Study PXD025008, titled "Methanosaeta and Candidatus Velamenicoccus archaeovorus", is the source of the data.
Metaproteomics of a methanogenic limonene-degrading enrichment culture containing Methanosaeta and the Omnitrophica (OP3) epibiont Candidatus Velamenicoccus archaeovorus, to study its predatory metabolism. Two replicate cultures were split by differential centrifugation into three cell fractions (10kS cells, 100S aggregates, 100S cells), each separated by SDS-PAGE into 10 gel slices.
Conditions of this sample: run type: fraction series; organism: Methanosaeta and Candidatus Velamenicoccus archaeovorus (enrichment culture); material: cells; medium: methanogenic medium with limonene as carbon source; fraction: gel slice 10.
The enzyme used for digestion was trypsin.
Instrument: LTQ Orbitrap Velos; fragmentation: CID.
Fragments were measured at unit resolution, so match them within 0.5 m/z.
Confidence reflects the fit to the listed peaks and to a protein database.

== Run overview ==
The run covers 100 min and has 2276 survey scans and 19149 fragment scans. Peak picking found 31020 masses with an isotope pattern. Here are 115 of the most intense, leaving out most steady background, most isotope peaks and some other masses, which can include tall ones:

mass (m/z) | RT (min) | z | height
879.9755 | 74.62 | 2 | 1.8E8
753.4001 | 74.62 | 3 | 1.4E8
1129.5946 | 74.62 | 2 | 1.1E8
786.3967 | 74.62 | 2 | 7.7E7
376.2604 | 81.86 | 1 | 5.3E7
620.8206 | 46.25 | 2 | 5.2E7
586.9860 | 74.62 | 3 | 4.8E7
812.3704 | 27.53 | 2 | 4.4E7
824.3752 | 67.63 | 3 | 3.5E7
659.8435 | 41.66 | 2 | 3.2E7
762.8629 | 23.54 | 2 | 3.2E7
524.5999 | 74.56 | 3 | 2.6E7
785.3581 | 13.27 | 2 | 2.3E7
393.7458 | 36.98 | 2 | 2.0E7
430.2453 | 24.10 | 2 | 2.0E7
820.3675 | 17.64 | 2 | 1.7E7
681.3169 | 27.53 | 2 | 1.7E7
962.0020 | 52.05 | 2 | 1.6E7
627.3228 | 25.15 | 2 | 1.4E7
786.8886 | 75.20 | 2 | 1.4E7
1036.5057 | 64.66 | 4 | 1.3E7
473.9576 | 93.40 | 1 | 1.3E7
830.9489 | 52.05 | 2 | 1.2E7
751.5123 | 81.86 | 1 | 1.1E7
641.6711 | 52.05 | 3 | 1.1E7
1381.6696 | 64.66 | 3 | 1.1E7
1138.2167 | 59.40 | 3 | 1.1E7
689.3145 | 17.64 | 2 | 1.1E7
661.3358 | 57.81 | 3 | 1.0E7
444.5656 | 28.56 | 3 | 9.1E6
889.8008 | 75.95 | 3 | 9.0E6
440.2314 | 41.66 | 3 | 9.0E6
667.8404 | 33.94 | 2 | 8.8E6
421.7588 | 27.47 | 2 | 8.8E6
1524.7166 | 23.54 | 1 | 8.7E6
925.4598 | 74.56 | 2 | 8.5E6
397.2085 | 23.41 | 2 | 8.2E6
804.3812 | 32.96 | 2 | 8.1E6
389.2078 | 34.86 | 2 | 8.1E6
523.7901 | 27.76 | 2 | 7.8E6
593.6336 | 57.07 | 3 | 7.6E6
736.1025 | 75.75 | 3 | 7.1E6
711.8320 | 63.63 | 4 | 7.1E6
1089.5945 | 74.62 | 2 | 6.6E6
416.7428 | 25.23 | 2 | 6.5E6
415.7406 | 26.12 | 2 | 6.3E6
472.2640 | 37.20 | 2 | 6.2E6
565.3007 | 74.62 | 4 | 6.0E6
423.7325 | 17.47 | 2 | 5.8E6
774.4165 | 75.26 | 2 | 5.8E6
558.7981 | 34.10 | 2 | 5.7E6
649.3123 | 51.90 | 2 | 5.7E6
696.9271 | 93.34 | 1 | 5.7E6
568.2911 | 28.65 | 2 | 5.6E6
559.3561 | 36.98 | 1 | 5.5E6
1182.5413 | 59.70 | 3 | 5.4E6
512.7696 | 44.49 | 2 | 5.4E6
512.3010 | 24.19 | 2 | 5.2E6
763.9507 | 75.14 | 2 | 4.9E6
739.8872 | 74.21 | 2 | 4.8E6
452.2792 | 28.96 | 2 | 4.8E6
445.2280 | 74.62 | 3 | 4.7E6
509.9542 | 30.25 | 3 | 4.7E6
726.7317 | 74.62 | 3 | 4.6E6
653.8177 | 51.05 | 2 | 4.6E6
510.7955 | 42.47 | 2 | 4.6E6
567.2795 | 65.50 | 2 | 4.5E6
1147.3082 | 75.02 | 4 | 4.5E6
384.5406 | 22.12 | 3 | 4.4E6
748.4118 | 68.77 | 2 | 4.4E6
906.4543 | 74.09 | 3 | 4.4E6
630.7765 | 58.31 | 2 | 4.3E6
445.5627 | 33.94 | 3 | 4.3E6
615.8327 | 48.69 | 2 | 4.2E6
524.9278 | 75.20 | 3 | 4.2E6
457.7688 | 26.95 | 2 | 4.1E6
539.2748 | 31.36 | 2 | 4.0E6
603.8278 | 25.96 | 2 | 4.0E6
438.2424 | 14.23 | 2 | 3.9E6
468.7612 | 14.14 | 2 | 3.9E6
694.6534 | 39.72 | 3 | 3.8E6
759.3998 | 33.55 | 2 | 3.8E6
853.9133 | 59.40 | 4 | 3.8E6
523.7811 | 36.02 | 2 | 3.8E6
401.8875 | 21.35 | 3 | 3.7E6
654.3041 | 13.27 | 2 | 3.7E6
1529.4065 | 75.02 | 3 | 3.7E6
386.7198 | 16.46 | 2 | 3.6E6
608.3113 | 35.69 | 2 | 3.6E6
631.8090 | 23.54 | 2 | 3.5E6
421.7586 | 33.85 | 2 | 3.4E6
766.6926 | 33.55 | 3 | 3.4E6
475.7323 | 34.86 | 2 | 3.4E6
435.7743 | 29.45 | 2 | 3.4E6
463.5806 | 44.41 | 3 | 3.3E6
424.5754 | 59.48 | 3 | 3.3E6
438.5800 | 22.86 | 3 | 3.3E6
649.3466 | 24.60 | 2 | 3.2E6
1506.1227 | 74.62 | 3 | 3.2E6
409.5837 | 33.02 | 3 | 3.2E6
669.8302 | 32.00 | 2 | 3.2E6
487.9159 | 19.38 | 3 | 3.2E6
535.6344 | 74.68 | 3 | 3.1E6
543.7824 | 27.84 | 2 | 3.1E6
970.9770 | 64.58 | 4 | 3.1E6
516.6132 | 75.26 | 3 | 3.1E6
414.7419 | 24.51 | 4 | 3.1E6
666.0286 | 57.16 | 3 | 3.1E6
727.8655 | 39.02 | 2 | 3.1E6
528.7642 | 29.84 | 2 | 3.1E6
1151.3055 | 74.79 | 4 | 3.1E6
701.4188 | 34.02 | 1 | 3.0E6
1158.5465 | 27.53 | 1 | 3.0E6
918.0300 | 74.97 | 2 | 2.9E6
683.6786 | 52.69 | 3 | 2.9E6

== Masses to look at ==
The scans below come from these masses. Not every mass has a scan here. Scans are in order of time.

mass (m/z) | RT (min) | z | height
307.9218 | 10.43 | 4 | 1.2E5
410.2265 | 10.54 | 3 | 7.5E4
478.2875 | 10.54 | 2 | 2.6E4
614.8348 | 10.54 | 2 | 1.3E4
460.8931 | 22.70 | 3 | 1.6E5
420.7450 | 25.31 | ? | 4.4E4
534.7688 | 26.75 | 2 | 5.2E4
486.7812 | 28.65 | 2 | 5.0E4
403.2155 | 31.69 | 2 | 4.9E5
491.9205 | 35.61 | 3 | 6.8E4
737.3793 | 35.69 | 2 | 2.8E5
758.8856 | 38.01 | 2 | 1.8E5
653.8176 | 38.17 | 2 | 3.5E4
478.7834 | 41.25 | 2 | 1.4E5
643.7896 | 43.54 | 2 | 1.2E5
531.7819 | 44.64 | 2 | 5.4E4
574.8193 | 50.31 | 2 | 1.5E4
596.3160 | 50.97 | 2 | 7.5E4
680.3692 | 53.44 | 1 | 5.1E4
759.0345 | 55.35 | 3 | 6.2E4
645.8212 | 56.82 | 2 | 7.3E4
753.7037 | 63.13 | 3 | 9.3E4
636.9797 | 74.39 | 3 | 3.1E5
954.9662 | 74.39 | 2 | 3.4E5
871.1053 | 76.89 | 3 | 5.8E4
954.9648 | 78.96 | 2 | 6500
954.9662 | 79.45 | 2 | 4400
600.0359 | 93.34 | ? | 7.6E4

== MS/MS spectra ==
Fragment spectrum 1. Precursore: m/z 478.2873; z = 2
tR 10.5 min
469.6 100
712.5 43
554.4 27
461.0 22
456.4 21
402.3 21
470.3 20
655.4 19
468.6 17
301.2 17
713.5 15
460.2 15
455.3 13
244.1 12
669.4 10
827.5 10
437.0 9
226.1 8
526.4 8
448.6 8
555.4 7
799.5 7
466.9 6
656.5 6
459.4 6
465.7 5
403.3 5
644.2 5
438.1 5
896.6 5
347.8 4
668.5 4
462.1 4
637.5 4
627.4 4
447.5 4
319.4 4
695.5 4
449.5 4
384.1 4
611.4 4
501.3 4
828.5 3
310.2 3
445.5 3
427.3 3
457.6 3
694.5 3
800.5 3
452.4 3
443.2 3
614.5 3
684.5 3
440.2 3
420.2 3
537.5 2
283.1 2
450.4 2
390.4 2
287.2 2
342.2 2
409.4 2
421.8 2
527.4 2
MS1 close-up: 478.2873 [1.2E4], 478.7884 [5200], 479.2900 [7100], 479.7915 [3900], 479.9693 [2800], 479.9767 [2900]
Putative peptide: RGQLVTGPK - 0.99
Peak labels:
226.1	y2-18
244.1	y2
301.2	y3
342.2	b3
402.3	y4
403.3	y4 M+1
427.3	a4
455.3	b4
469.6	prec-18^2+
501.3	y5
526.4	a5
554.4	b5
555.4	b5 M+1
627.4	a6
637.5	b6-18
655.4	b6
656.5	b6 M+1
684.5	a7
694.5	b7-18
695.5	b7-17
712.5	b7
713.5	b7 M+1
799.5	y8
800.5	y8 M+1

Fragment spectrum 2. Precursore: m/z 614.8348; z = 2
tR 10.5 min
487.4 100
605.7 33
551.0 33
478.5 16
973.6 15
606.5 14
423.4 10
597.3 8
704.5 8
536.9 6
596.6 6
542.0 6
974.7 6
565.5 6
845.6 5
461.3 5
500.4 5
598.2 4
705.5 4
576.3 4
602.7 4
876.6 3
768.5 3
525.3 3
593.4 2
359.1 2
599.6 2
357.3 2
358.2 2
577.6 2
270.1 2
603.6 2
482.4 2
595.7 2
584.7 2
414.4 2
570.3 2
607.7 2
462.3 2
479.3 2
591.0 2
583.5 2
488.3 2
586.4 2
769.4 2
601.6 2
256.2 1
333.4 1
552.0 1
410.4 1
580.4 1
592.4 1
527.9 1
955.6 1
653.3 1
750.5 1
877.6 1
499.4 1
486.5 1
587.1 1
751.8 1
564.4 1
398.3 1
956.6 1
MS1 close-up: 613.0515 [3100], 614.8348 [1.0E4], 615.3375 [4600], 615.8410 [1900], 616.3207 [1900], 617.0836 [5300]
Putative peptide: VGVPGDKDASRK - 0.99
Peak labels:
461.3	y4
462.3	y4 M+1
478.5	y9-18^2+
487.4	y9^2+
525.3	b6
536.9	y10^2+
565.5	y11^2+
576.3	y5
605.7	prec-18^2+
704.5	y6
705.5	y6 M+1
768.5	b8
769.4	b8 M+1
876.6	y8
877.6	y8 M+1
973.6	y9
974.7	y9 M+1

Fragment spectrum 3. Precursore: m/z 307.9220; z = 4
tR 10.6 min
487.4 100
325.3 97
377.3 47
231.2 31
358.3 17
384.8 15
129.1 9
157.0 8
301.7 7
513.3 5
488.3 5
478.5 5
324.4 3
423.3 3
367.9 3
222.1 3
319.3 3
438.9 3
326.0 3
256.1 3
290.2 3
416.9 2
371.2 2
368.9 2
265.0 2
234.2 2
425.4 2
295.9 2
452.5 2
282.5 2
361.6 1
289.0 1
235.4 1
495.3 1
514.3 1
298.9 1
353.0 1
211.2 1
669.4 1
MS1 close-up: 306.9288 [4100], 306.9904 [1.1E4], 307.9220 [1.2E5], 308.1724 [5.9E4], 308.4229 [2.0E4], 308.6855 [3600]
Putative peptide: VGVPGDKDASRK - 0.99
Peak labels:
129.1	a2 or y1-18
157.0	b2
231.2	y4^2+
256.1	b3
325.3	y9^3+
358.3	y10^3+
377.3	y11^3+
384.8	b8^2+
438.9	y8^2+
487.4	y9^2+

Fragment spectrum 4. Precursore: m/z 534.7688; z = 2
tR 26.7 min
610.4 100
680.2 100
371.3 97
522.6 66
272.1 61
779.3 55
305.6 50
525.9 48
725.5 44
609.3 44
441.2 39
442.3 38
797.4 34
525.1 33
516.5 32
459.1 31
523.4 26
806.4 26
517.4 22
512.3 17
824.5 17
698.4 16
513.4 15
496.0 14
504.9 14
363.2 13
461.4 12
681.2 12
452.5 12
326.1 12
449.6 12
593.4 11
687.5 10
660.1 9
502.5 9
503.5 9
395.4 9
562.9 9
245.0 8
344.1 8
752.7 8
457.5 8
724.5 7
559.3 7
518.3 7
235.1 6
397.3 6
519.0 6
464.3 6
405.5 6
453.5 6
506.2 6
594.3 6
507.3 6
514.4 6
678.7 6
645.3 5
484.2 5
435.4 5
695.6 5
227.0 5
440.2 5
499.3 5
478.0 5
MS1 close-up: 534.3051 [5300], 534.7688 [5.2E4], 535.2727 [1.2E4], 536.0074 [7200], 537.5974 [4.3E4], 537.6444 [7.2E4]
Putative peptide: EDVDPAAVPR - 0.99
Peak labels:
227.0	b2-18
245.0	b2
272.1	y2
305.6	y6^2+
326.1	b3-18
344.1	b3
363.2	y7^2+
371.3	y3
441.2	b4-18
442.3	y4
459.1	b4
525.9	prec-18^2+
593.4	y6-17
594.3	y6-17 M+1
609.3	b6-18
610.4	y6
698.4	b7
725.5	y7
797.4	b8
824.5	y8

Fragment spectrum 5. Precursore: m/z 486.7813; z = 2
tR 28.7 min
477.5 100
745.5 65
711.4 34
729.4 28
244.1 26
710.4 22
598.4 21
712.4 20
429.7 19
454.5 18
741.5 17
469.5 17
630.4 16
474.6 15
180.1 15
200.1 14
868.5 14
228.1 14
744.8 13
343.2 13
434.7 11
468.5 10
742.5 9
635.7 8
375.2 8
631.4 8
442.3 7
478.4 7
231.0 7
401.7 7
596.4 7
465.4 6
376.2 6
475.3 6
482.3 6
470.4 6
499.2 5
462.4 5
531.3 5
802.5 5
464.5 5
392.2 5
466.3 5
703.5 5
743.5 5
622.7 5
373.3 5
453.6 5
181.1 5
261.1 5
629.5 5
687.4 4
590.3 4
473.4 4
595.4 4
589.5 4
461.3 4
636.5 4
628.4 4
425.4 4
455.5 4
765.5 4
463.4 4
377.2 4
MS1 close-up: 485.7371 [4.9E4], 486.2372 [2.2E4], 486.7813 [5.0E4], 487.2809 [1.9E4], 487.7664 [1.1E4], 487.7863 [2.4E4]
Putative peptide: NIM[Oxidation]GVVVPK - 0.99
Peak labels:
200.1	a2
228.1	b2
244.1	y2
343.2	y3
375.2	b3
425.4	y4-17
429.7	y8^2+
442.3	y4
477.5	prec-18^2+
531.3	b5
598.4	y6
630.4	b6
631.4	b6 M+1
711.4	b7-18
729.4	b7
745.5	y7

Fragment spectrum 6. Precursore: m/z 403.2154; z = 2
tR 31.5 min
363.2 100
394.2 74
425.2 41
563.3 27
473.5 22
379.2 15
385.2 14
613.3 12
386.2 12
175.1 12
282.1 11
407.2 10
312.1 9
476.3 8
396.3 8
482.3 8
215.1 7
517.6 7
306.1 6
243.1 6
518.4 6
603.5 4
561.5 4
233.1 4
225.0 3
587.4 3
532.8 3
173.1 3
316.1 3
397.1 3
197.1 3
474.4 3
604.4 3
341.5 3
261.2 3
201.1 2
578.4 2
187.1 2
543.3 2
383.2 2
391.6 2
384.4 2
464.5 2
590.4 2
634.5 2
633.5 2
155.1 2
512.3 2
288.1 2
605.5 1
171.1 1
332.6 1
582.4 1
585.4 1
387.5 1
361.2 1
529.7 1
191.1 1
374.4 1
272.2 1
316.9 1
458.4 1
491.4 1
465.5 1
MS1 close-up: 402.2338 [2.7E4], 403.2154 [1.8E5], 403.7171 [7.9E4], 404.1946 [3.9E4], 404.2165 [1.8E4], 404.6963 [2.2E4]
Putative peptide: no peptide assigned

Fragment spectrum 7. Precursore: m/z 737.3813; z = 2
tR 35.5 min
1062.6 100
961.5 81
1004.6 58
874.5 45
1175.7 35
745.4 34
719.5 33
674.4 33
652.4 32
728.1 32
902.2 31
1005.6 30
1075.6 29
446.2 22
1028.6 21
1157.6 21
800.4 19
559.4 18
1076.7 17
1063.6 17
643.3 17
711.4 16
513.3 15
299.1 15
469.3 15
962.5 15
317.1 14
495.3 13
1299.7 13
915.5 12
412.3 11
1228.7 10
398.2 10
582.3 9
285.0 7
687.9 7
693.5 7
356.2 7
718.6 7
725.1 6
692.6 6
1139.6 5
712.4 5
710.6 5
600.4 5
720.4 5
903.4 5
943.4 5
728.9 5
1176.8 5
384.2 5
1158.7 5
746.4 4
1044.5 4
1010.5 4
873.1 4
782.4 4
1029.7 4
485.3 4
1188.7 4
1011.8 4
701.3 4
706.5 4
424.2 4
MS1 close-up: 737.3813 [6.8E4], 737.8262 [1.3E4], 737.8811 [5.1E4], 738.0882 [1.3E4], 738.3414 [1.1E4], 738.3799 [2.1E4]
Putative peptide: VAQITSEADLEAAR - 0.99
Peak labels:
299.1	b3
317.1	y3
384.2	a4
412.3	b4
446.2	y4
485.3	a5
495.3	b5-18
513.3	b5
559.4	y5
582.3	b6-18
600.4	b6
643.3	y12-18^2+
652.4	y12^2+
674.4	y6
687.9	y13^2+
711.4	b7-18
728.1	prec-18^2+
745.4	y7
746.4	y7 M+1
782.4	b8-18
800.4	b8
874.5	y8
915.5	b9
943.4	y9-18
961.5	y9
962.5	y9 M+1
1010.5	b10-18
1028.6	b10
1029.7	b10 M+1
1044.5	y10-18
1062.6	y10
1063.6	y10 M+1
1139.6	b11-18
1157.6	b11
1158.7	b11 M+1
1175.7	y11
1176.8	y11 M+1
1228.7	b12
1299.7	b13

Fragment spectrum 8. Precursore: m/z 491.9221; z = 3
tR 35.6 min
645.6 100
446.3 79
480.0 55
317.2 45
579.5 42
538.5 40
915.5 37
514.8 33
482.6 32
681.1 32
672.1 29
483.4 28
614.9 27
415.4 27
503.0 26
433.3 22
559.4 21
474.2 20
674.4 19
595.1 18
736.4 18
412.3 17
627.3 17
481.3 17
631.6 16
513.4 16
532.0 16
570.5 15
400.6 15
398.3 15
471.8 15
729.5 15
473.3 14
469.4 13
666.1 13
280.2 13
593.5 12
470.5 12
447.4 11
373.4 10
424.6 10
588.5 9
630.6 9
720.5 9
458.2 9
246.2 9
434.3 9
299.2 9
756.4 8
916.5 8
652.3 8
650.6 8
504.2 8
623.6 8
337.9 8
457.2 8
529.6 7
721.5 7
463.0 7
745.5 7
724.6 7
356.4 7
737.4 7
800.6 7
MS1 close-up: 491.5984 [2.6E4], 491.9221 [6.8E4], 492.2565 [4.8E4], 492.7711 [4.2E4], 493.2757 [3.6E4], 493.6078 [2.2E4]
The same neutral mass as scan 7, in a different charge state and at about the same time. Recurring here: that scan's b5, b8, b9, y3, y4, y5, y6 and y7.
Putative peptide: VAQITSEADLEAAR - 0.99
Peak labels:
246.2	y2
280.2	y5^2+
299.2	b3
317.2	y3
337.9	y6^2+
356.4	b7-18^2+
373.4	y7^2+
412.3	b4
446.3	y4
447.4	y4 M+1
458.2	b9^2+
481.3	y9^2+
513.4	b5
514.8	b10^2+
532.0	y10^2+
559.4	y5
570.5	b11-18^2+
579.5	b11^2+
588.5	y11^2+
614.9	b12^2+
650.6	b13^2+
674.4	y6
729.5	b7
745.5	y7
800.6	b8
915.5	b9
916.5	b9 M+1

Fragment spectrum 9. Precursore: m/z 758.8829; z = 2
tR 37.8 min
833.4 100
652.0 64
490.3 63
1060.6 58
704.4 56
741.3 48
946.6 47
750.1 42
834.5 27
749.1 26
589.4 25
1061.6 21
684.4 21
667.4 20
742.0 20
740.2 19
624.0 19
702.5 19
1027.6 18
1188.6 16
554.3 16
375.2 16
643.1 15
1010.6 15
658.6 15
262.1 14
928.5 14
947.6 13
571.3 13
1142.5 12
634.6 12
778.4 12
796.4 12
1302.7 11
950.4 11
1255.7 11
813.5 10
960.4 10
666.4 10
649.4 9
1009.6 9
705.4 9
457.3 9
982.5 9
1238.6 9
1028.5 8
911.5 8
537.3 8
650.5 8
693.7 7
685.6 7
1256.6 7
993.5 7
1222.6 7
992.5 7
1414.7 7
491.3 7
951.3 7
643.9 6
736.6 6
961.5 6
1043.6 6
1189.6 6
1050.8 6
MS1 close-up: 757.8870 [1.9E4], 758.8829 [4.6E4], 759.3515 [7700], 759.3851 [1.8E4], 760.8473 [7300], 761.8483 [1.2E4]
Putative peptide: LTNQNLEDVDISR - 0.99
Peak labels:
262.1	y2
375.2	y3
457.3	b4
490.3	y4
491.3	y4 M+1
554.3	b5-17
571.3	b5
589.4	y5
652.0	y11^2+
666.4	b6-18
667.4	b6-17
684.4	b6
685.6	b6 M+1
702.5	y12^2+
704.4	y6
705.4	y6 M+1
750.1	prec-18^2+
796.4	b7-17
813.5	b7
833.4	y7
834.5	y7 M+1
911.5	b8-17
928.5	b8
946.6	y8
947.6	y8 M+1
1009.6	b9-18
1010.6	b9-17
1027.6	b9
1028.5	b9 M+1
1043.6	y9-17
1060.6	y9
1061.6	y9 M+1
1142.5	b10
1188.6	y10
1189.6	y10 M+1
1238.6	b11-17
1255.7	b11
1256.6	b11 M+1
1302.7	y11

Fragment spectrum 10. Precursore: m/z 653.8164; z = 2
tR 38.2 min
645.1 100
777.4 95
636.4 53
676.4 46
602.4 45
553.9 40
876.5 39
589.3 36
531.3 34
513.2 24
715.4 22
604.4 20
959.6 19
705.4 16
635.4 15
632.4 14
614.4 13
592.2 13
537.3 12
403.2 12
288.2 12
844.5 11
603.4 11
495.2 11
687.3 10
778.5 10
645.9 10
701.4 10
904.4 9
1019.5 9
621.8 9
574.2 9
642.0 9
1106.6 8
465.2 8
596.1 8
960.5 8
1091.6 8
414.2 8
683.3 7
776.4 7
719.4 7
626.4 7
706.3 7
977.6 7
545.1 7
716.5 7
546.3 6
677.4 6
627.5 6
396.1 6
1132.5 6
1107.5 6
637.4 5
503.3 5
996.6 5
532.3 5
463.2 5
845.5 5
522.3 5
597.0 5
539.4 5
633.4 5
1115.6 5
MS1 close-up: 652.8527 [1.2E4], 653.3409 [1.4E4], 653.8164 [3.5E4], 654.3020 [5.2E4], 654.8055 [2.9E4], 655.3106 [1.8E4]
Putative peptide: VTM[Oxidation]DEIAQDLR - 0.99
Peak labels:
288.2	y2
403.2	y3
463.2	b4
513.2	y4-18
531.3	y4
532.3	y4 M+1
553.9	y9^2+
574.2	b5-18
592.2	b5
602.4	y5
603.4	y5 M+1
604.4	y10^2+
645.1	prec-18^2+
687.3	b6-18
705.4	b6
706.3	b6 M+1
715.4	y6
716.5	y6 M+1
776.4	b7
844.5	y7
845.5	y7 M+1
904.4	b8
959.6	y8
960.5	y8 M+1
1019.5	b9
1106.6	y9
1107.5	y9 M+1
1115.6	b10-17
1132.5	b10

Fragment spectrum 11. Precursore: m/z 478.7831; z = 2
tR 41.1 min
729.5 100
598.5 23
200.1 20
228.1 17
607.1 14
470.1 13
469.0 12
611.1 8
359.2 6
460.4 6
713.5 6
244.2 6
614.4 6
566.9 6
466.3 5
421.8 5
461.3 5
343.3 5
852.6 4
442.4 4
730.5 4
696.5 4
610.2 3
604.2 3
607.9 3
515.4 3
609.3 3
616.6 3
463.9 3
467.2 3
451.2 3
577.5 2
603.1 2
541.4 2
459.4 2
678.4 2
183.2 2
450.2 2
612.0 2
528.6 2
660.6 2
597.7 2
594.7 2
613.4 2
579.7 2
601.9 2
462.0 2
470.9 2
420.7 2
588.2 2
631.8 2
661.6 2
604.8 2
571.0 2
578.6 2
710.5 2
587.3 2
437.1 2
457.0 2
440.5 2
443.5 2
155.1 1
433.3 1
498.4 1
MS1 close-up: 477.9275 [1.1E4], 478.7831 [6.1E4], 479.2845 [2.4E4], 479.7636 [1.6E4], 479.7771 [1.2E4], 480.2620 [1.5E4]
Relative to scan 5, the neutral mass is about 16.00 Da lighter. The peaks in common include scan 5's b2, y2, y3, y4 and y6. Shifted by that mass: scan 5's b3 to 359.2, b5 to 515.4, b6 to 614.4, b7 to 713.5, y7 to 729.5.
Putative peptide: NIMGVVVPK - 0.99
Peak labels:
200.1	a2
228.1	b2
244.2	y2
343.3	y3
359.2	b3
421.8	y8^2+
442.4	y4
443.5	y4 M+1
470.1	prec-18^2+
515.4	b5
541.4	y5
598.5	y6
614.4	b6
696.5	b7-17
713.5	b7
729.5	y7
730.5	y7 M+1

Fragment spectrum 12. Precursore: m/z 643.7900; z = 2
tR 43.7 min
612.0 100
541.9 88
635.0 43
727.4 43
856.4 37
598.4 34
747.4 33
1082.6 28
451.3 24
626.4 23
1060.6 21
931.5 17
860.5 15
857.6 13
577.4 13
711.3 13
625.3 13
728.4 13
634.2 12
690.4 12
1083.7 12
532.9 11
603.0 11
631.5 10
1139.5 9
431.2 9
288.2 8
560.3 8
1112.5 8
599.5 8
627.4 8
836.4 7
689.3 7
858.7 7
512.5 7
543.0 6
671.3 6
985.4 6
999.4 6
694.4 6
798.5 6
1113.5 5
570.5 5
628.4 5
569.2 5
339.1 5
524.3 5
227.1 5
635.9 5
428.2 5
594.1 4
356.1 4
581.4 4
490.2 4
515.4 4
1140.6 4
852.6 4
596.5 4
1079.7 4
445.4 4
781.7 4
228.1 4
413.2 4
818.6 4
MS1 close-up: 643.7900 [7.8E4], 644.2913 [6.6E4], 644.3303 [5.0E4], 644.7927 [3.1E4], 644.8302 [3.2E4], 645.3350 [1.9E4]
Putative peptide: M[Oxidation]GPEEEFYLR - 0.99
Peak labels:
288.2	y2
413.2	b4-18
431.2	b4
451.3	y3
532.9	y8-18^2+
541.9	y8^2+
560.3	b5
581.4	y4-17
598.4	y4
599.5	y4 M+1
635.0	prec-18^2+
671.3	b6-18
689.3	b6
727.4	y5
728.4	y5 M+1
836.4	b7
856.4	y6
857.6	y6 M+1
985.4	y7
999.4	b8
1082.6	y8
1083.7	y8 M+1
1112.5	b9
1113.5	b9 M+1
1139.5	y9
1140.6	y9 M+1

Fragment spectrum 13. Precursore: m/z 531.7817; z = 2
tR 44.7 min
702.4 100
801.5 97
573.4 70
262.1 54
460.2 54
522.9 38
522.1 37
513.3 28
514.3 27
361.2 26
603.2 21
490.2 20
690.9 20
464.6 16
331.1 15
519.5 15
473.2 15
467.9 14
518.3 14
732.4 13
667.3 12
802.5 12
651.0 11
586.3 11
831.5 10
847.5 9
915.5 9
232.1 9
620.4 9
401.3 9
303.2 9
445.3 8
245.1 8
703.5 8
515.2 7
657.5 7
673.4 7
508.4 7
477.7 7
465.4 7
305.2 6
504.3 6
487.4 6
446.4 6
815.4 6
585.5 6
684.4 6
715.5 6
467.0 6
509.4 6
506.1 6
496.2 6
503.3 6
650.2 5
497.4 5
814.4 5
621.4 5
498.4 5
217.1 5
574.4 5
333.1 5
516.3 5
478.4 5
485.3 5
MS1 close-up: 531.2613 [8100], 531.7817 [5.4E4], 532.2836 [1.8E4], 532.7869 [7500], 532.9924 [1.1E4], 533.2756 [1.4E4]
Putative peptide: FNVEIEVGR - 0.99
Peak labels:
232.1	y2
245.1	b2-17
262.1	b2
331.1	y3
333.1	a3
361.2	b3
401.3	y7^2+
460.2	y4
473.2	b4-17
490.2	b4
522.9	prec-18^2+
573.4	y5
574.4	y5 M+1
586.3	b5-17
603.2	b5
684.4	y6-18
702.4	y6
703.5	y6 M+1
732.4	b6
801.5	y7
802.5	y7 M+1
814.4	b7-17
831.5	b7
915.5	y8

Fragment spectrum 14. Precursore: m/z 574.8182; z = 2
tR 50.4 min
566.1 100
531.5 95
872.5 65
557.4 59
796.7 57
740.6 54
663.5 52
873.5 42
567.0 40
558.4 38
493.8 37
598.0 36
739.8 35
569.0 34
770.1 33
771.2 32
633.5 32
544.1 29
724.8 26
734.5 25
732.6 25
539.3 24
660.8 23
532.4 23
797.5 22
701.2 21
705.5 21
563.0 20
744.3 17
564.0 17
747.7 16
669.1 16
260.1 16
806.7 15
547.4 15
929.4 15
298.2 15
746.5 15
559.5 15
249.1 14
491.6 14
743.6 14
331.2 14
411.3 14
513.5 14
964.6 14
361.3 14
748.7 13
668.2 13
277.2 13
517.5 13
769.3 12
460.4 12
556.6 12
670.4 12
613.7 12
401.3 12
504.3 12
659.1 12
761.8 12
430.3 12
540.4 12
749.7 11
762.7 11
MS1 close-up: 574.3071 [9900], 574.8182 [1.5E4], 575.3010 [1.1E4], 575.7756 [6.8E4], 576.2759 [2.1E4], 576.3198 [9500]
Putative peptide: no confident match

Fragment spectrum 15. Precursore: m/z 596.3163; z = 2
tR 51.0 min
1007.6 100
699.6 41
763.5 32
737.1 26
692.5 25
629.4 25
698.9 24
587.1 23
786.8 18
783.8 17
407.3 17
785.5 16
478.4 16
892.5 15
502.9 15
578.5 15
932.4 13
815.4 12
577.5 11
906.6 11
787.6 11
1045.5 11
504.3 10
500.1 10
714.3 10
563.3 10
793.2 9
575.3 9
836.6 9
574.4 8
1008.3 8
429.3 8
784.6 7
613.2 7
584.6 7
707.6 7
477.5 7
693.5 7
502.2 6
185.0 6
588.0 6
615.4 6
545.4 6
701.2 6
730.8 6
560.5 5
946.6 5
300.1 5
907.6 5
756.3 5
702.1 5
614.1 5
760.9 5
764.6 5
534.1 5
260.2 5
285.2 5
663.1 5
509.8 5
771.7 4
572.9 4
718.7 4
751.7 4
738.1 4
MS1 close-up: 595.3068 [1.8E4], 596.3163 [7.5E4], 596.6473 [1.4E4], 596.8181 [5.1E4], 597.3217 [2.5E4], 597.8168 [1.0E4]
Putative peptide: AIDEADVAFLK - 0.99
Peak labels:
185.0	b2
260.2	y2
300.1	b3
407.3	y3
429.3	b4
478.4	y4
500.1	b5
504.3	y9^2+
577.5	y5
615.4	b6
692.5	y6
693.5	y6 M+1
714.3	b7
763.5	y7
764.6	y7 M+1
785.5	b8
892.5	y8
932.4	b9
1007.6	y9
1045.5	b10

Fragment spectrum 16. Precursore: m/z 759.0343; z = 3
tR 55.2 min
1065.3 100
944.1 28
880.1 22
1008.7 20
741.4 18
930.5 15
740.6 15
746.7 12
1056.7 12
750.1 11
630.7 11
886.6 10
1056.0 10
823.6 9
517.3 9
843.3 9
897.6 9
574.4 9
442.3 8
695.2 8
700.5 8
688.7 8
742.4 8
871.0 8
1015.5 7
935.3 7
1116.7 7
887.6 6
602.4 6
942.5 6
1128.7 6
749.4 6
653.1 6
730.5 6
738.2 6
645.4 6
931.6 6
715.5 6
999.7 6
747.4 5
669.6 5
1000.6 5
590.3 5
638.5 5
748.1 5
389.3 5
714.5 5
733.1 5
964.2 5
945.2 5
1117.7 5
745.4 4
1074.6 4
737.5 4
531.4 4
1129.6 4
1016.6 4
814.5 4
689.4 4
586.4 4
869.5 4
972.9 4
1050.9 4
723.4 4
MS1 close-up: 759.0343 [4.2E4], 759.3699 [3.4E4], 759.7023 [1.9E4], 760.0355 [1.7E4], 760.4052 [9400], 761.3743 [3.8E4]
Putative peptide: ADHSPEYSIM[Oxidation]IEQQLQEIK - 0.99
Peak labels:
389.3	y3
517.3	y4
574.4	b10^2+
630.7	b11^2+ or y5
638.5	y10^2+
695.2	y11^2+ or b12^2+
740.6	y6-18
741.4	y6-17
742.4	y6-17 M+1
823.6	b14^2+
880.1	b15^2+
886.6	y7
944.1	b16^2+
1008.7	b17^2+
1015.5	y8
1016.6	y8 M+1
1056.0	b18-18^2+
1065.3	b18^2+
1128.7	y9

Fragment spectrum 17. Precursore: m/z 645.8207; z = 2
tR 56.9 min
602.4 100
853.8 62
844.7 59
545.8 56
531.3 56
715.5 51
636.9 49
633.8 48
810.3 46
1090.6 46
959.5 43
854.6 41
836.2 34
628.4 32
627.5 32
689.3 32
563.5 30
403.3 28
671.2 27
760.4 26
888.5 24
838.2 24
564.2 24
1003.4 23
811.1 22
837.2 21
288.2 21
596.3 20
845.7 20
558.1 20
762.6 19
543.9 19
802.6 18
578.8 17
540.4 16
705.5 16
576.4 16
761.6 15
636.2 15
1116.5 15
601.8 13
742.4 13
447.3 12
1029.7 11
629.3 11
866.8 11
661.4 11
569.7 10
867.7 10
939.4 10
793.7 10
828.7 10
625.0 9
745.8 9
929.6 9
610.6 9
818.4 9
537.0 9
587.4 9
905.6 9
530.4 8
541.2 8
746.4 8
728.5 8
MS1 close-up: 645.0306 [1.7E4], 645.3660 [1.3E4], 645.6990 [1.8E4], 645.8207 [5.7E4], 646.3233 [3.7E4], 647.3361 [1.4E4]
Relative to scan 10, this peptide measures about 15.99 Da lighter. The peaks in common include that scan's y2, y3, y4, y5, y6, y7 and y8. Moved by the same mass: that scan's b4 to 447.3, b5 to 576.4, b6 to 689.3, b7 to 760.4, b8 to 888.5.
Putative peptide: VTMDEIAQDLR - 0.99
Peak labels:
288.2	y2
403.3	y3
447.3	b4
531.3	y4
545.8	y9^2+
576.4	b5
596.3	y10^2+
602.4	y5
636.9	prec-18^2+
661.4	a6
689.3	b6
715.5	y6
742.4	b7-18
760.4	b7
844.7	y7
845.7	y7 M+1
888.5	b8
959.5	y8
1003.4	b9
1090.6	y9
1116.5	b10

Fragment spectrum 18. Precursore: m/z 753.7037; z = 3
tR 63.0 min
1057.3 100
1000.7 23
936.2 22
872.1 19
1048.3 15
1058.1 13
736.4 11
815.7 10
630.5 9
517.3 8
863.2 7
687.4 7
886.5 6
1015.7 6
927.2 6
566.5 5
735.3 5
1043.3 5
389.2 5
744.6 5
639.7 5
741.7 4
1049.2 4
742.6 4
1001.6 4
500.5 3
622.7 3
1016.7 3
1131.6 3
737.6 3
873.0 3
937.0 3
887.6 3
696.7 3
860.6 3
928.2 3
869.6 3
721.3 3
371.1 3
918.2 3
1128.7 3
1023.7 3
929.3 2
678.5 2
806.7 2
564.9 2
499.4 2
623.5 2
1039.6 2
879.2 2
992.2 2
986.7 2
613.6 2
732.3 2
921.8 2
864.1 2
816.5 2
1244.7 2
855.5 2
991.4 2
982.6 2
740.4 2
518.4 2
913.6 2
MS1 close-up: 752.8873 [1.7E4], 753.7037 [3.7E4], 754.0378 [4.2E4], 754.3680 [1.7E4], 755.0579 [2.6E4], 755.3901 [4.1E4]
Against scan 16, the neutral mass is about 15.99 Da lighter. Recurring here: that scan's y3, y4, y7, y8 and y9. Moved by the same mass, divided by the ion's charge: that scan's b10^2+ to 566.5, b14^2+ to 815.7, b15^2+ to 872.1, b16^2+ to 936.2, b18^2+ to 1057.3.
Putative peptide: ADHSPEYSIMIEQQLQEIK - 0.99
Peak labels:
389.2	y3
517.3	y4
518.4	y4 M+1
564.9	y9^2+
566.5	b10^2+
630.5	y5
815.7	b14^2+
872.1	b15^2+
886.5	y7
936.2	b16^2+
1000.7	b17^2+ or b9
1015.7	y8
1016.7	y8 M+1
1048.3	b18-18^2+
1057.3	b18^2+
1128.7	y9
1131.6	b10
1244.7	b11

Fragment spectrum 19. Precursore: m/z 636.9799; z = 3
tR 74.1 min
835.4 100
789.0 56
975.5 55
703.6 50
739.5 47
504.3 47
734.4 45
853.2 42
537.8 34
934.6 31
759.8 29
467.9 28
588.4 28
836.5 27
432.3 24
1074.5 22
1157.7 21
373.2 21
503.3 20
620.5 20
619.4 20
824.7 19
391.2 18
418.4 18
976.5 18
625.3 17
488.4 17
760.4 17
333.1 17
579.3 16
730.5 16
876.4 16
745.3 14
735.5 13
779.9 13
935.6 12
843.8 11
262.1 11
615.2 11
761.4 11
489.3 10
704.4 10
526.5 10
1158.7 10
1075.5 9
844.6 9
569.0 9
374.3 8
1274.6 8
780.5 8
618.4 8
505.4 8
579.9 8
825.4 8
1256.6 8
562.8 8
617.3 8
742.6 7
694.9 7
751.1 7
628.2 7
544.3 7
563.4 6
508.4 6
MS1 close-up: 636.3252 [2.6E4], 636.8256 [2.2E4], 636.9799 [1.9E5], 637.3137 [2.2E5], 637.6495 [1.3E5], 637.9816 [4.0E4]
Putative peptide: GFQVAEEDVVTVMLEDK - 0.99
Peak labels:
262.1	y2
333.1	b3
373.2	y3-18
391.2	y3
418.4	y7^2+
432.3	b4
467.9	y8^2+
488.4	b9^2+
503.3	b5
504.3	y4
505.4	y4 M+1
508.4	y9-18^2+
537.8	b10^2+
579.3	b11-18^2+
588.4	b11^2+
617.3	y5-18
703.6	b13^2+ or y12^2+
730.5	y13-18^2+
734.4	y6
735.5	y6 M+1
739.5	y13^2+
751.1	b14-18^2+
759.8	b14^2+
789.0	y14^2+
824.7	b15^2+
835.4	y7
836.5	y7 M+1
853.2	y15^2+
876.4	b8
934.6	y8
935.6	y8 M+1
975.5	b9
976.5	b9 M+1
1074.5	b10
1075.5	b10 M+1
1256.6	b12-18
1274.6	b12

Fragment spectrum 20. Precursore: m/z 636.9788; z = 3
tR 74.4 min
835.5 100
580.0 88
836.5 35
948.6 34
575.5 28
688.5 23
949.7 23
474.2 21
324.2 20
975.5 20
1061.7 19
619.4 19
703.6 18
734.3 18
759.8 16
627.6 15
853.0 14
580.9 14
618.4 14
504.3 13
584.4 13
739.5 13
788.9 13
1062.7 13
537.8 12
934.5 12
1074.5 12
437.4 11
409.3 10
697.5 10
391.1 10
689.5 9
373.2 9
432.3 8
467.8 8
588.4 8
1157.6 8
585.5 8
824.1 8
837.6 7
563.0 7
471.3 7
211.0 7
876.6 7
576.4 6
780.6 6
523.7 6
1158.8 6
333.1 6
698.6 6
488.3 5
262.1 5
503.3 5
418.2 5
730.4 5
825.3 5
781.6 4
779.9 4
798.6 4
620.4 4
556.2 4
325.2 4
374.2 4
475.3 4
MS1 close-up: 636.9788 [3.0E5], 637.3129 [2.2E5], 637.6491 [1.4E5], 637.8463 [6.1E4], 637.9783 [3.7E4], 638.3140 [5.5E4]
The same precursor as scan 19 and at about the same time. Recurring here: scan 19's y6, y7, y7^2+, y8, y8^2+, y13^2+, y14^2+ and y15^2+.
Putative peptide: GFQVAEEDVVTVMLEDK - 0.99
Peak labels:
262.1	y2
333.1	b3
373.2	y3-18
391.1	y3
418.2	y7^2+
432.3	b4
467.8	y8^2+
488.3	b9^2+
503.3	b5
504.3	y4
537.8	b10^2+
588.4	b11^2+
618.4	y5-17
703.6	b13^2+
730.4	y13-18^2+
734.3	y6
739.5	y13^2+
759.8	b14^2+
788.9	y14^2+
835.5	y7
836.5	y7 M+1
853.0	y15^2+
876.6	b8
934.5	y8
975.5	b9
1074.5	b10
1157.6	b11-18

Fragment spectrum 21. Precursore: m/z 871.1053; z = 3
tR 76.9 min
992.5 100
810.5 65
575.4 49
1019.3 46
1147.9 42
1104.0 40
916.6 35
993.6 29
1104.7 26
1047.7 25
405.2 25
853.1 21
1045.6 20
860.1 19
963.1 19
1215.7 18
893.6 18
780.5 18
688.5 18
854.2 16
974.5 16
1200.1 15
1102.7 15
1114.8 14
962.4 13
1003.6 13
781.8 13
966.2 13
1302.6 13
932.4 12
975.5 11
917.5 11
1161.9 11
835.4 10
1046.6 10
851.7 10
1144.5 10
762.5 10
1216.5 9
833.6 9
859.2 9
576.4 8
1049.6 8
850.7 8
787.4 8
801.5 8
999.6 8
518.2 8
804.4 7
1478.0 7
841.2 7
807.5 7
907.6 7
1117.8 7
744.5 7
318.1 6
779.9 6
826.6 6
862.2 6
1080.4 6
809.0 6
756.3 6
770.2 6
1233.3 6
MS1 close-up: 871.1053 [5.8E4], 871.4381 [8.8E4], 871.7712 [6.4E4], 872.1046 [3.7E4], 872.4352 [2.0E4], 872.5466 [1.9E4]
Putative peptide: ASMYDLVLVGEEGLMSEVIGISGNK - 0.99
Peak labels:
405.2	y4
575.4	y6
576.4	y6 M+1
688.5	y7
762.5	b7-18
780.5	b7
787.4	y8
801.5	y16-18^2+
810.5	y16^2+
860.1	y17^2+
893.6	b8
907.6	y18-18^2+
916.6	y9
917.5	y9 M+1
966.2	y19^2+
974.5	b9-18
975.5	b9-18 M+1
992.5	b9
993.6	b9 M+1
1003.6	y10
1019.3	b19^2+
1047.7	b20^2+
1049.6	b10
1080.4	y21^2+
1104.0	b21^2+
1147.9	b22^2+
1161.9	y22^2+
1233.3	b24^2+
1478.0	b14

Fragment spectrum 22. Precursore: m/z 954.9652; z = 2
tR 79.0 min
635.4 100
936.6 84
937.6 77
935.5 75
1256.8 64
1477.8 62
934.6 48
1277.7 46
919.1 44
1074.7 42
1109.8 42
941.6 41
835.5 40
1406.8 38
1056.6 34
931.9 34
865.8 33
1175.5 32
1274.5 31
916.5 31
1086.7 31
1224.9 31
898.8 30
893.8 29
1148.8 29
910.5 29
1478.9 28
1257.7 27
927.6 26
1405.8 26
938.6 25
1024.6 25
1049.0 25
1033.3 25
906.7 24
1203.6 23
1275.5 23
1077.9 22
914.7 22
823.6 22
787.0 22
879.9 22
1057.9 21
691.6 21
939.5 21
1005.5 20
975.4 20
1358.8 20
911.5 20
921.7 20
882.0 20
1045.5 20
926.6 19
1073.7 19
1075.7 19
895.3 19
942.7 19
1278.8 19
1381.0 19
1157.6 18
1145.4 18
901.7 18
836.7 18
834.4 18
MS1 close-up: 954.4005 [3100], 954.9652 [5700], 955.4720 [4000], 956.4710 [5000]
The same neutral mass as scan 20, at another charge, but 5 min later. Shared peaks include scan 20's b10, y7 and y8.
Putative peptide: GFQVAEEDVVTVMLEDK - 0.99
Peak labels:
635.4	y5
835.5	y7
926.6	y16^2+
934.6	y8
1056.6	b10-18
1074.7	b10
1075.7	b10 M+1
1148.8	y10
1157.6	b11-18
1277.7	y11
1278.8	y11 M+1
1405.8	b13
1406.8	y12
1477.8	y13
1478.9	y13 M+1

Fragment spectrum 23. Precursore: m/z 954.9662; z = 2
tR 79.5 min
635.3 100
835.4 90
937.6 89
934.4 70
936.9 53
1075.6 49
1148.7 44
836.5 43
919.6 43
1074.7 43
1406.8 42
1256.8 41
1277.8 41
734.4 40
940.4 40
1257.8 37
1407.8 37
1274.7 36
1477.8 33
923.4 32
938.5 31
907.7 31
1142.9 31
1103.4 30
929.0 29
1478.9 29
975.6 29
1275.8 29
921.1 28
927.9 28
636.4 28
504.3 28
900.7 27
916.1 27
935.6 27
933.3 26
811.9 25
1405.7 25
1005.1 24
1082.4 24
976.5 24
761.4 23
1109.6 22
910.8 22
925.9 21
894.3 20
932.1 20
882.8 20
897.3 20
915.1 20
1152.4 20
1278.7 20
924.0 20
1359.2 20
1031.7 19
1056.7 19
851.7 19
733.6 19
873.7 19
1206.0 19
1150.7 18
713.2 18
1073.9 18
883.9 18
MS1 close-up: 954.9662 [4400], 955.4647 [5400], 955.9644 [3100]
Same neutral mass as scan 19, at another charge, but 5 min later. Recurring here: that scan's b9, b10, b12, y4, y6, y7 and y8.
Putative peptide: GFQVAEEDVVTVMLEDK - 0.99
Peak labels:
504.3	y4
635.3	y5
636.4	y5 M+1
733.6	a7
734.4	y6
761.4	b7
835.4	y7
836.5	y7 M+1
934.4	y8
975.6	b9
1056.7	b10-18
1074.7	b10
1148.7	y10
1256.8	b12-18
1257.8	b12-18 M+1
1274.7	b12
1275.8	b12 M+1
1277.8	y11
1278.7	y11 M+1
1405.7	b13
1406.8	y12
1407.8	y12 M+1
1477.8	y13
1478.9	y13 M+1

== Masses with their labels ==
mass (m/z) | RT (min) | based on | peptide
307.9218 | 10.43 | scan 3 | VGVPGDKDASRK
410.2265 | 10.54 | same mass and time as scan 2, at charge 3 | VGVPGDKDASRK
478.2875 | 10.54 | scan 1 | RGQLVTGPK
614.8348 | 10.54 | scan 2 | VGVPGDKDASRK
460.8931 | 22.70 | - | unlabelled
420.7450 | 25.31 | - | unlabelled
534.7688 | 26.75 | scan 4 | EDVDPAAVPR
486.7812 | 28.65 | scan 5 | NIM[Oxidation]GVVVPK
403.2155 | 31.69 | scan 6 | unlabelled
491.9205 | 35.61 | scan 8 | VAQITSEADLEAAR
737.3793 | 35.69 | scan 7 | VAQITSEADLEAAR
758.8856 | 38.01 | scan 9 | LTNQNLEDVDISR
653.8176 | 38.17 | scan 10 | VTM[Oxidation]DEIAQDLR
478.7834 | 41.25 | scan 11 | NIMGVVVPK
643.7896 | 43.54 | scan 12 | M[Oxidation]GPEEEFYLR
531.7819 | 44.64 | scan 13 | FNVEIEVGR
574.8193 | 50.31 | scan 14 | unlabelled
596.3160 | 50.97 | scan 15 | AIDEADVAFLK
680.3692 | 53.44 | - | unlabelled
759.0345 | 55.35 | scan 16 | ADHSPEYSIM[Oxidation]IEQQLQEIK
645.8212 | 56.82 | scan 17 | VTMDEIAQDLR
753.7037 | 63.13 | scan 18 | ADHSPEYSIMIEQQLQEIK
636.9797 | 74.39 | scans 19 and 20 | GFQVAEEDVVTVMLEDK
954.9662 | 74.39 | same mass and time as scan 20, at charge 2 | GFQVAEEDVVTVMLEDK
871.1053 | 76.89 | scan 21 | ASMYDLVLVGEEGLMSEVIGISGNK
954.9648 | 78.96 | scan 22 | GFQVAEEDVVTVMLEDK
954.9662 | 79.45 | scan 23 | GFQVAEEDVVTVMLEDK
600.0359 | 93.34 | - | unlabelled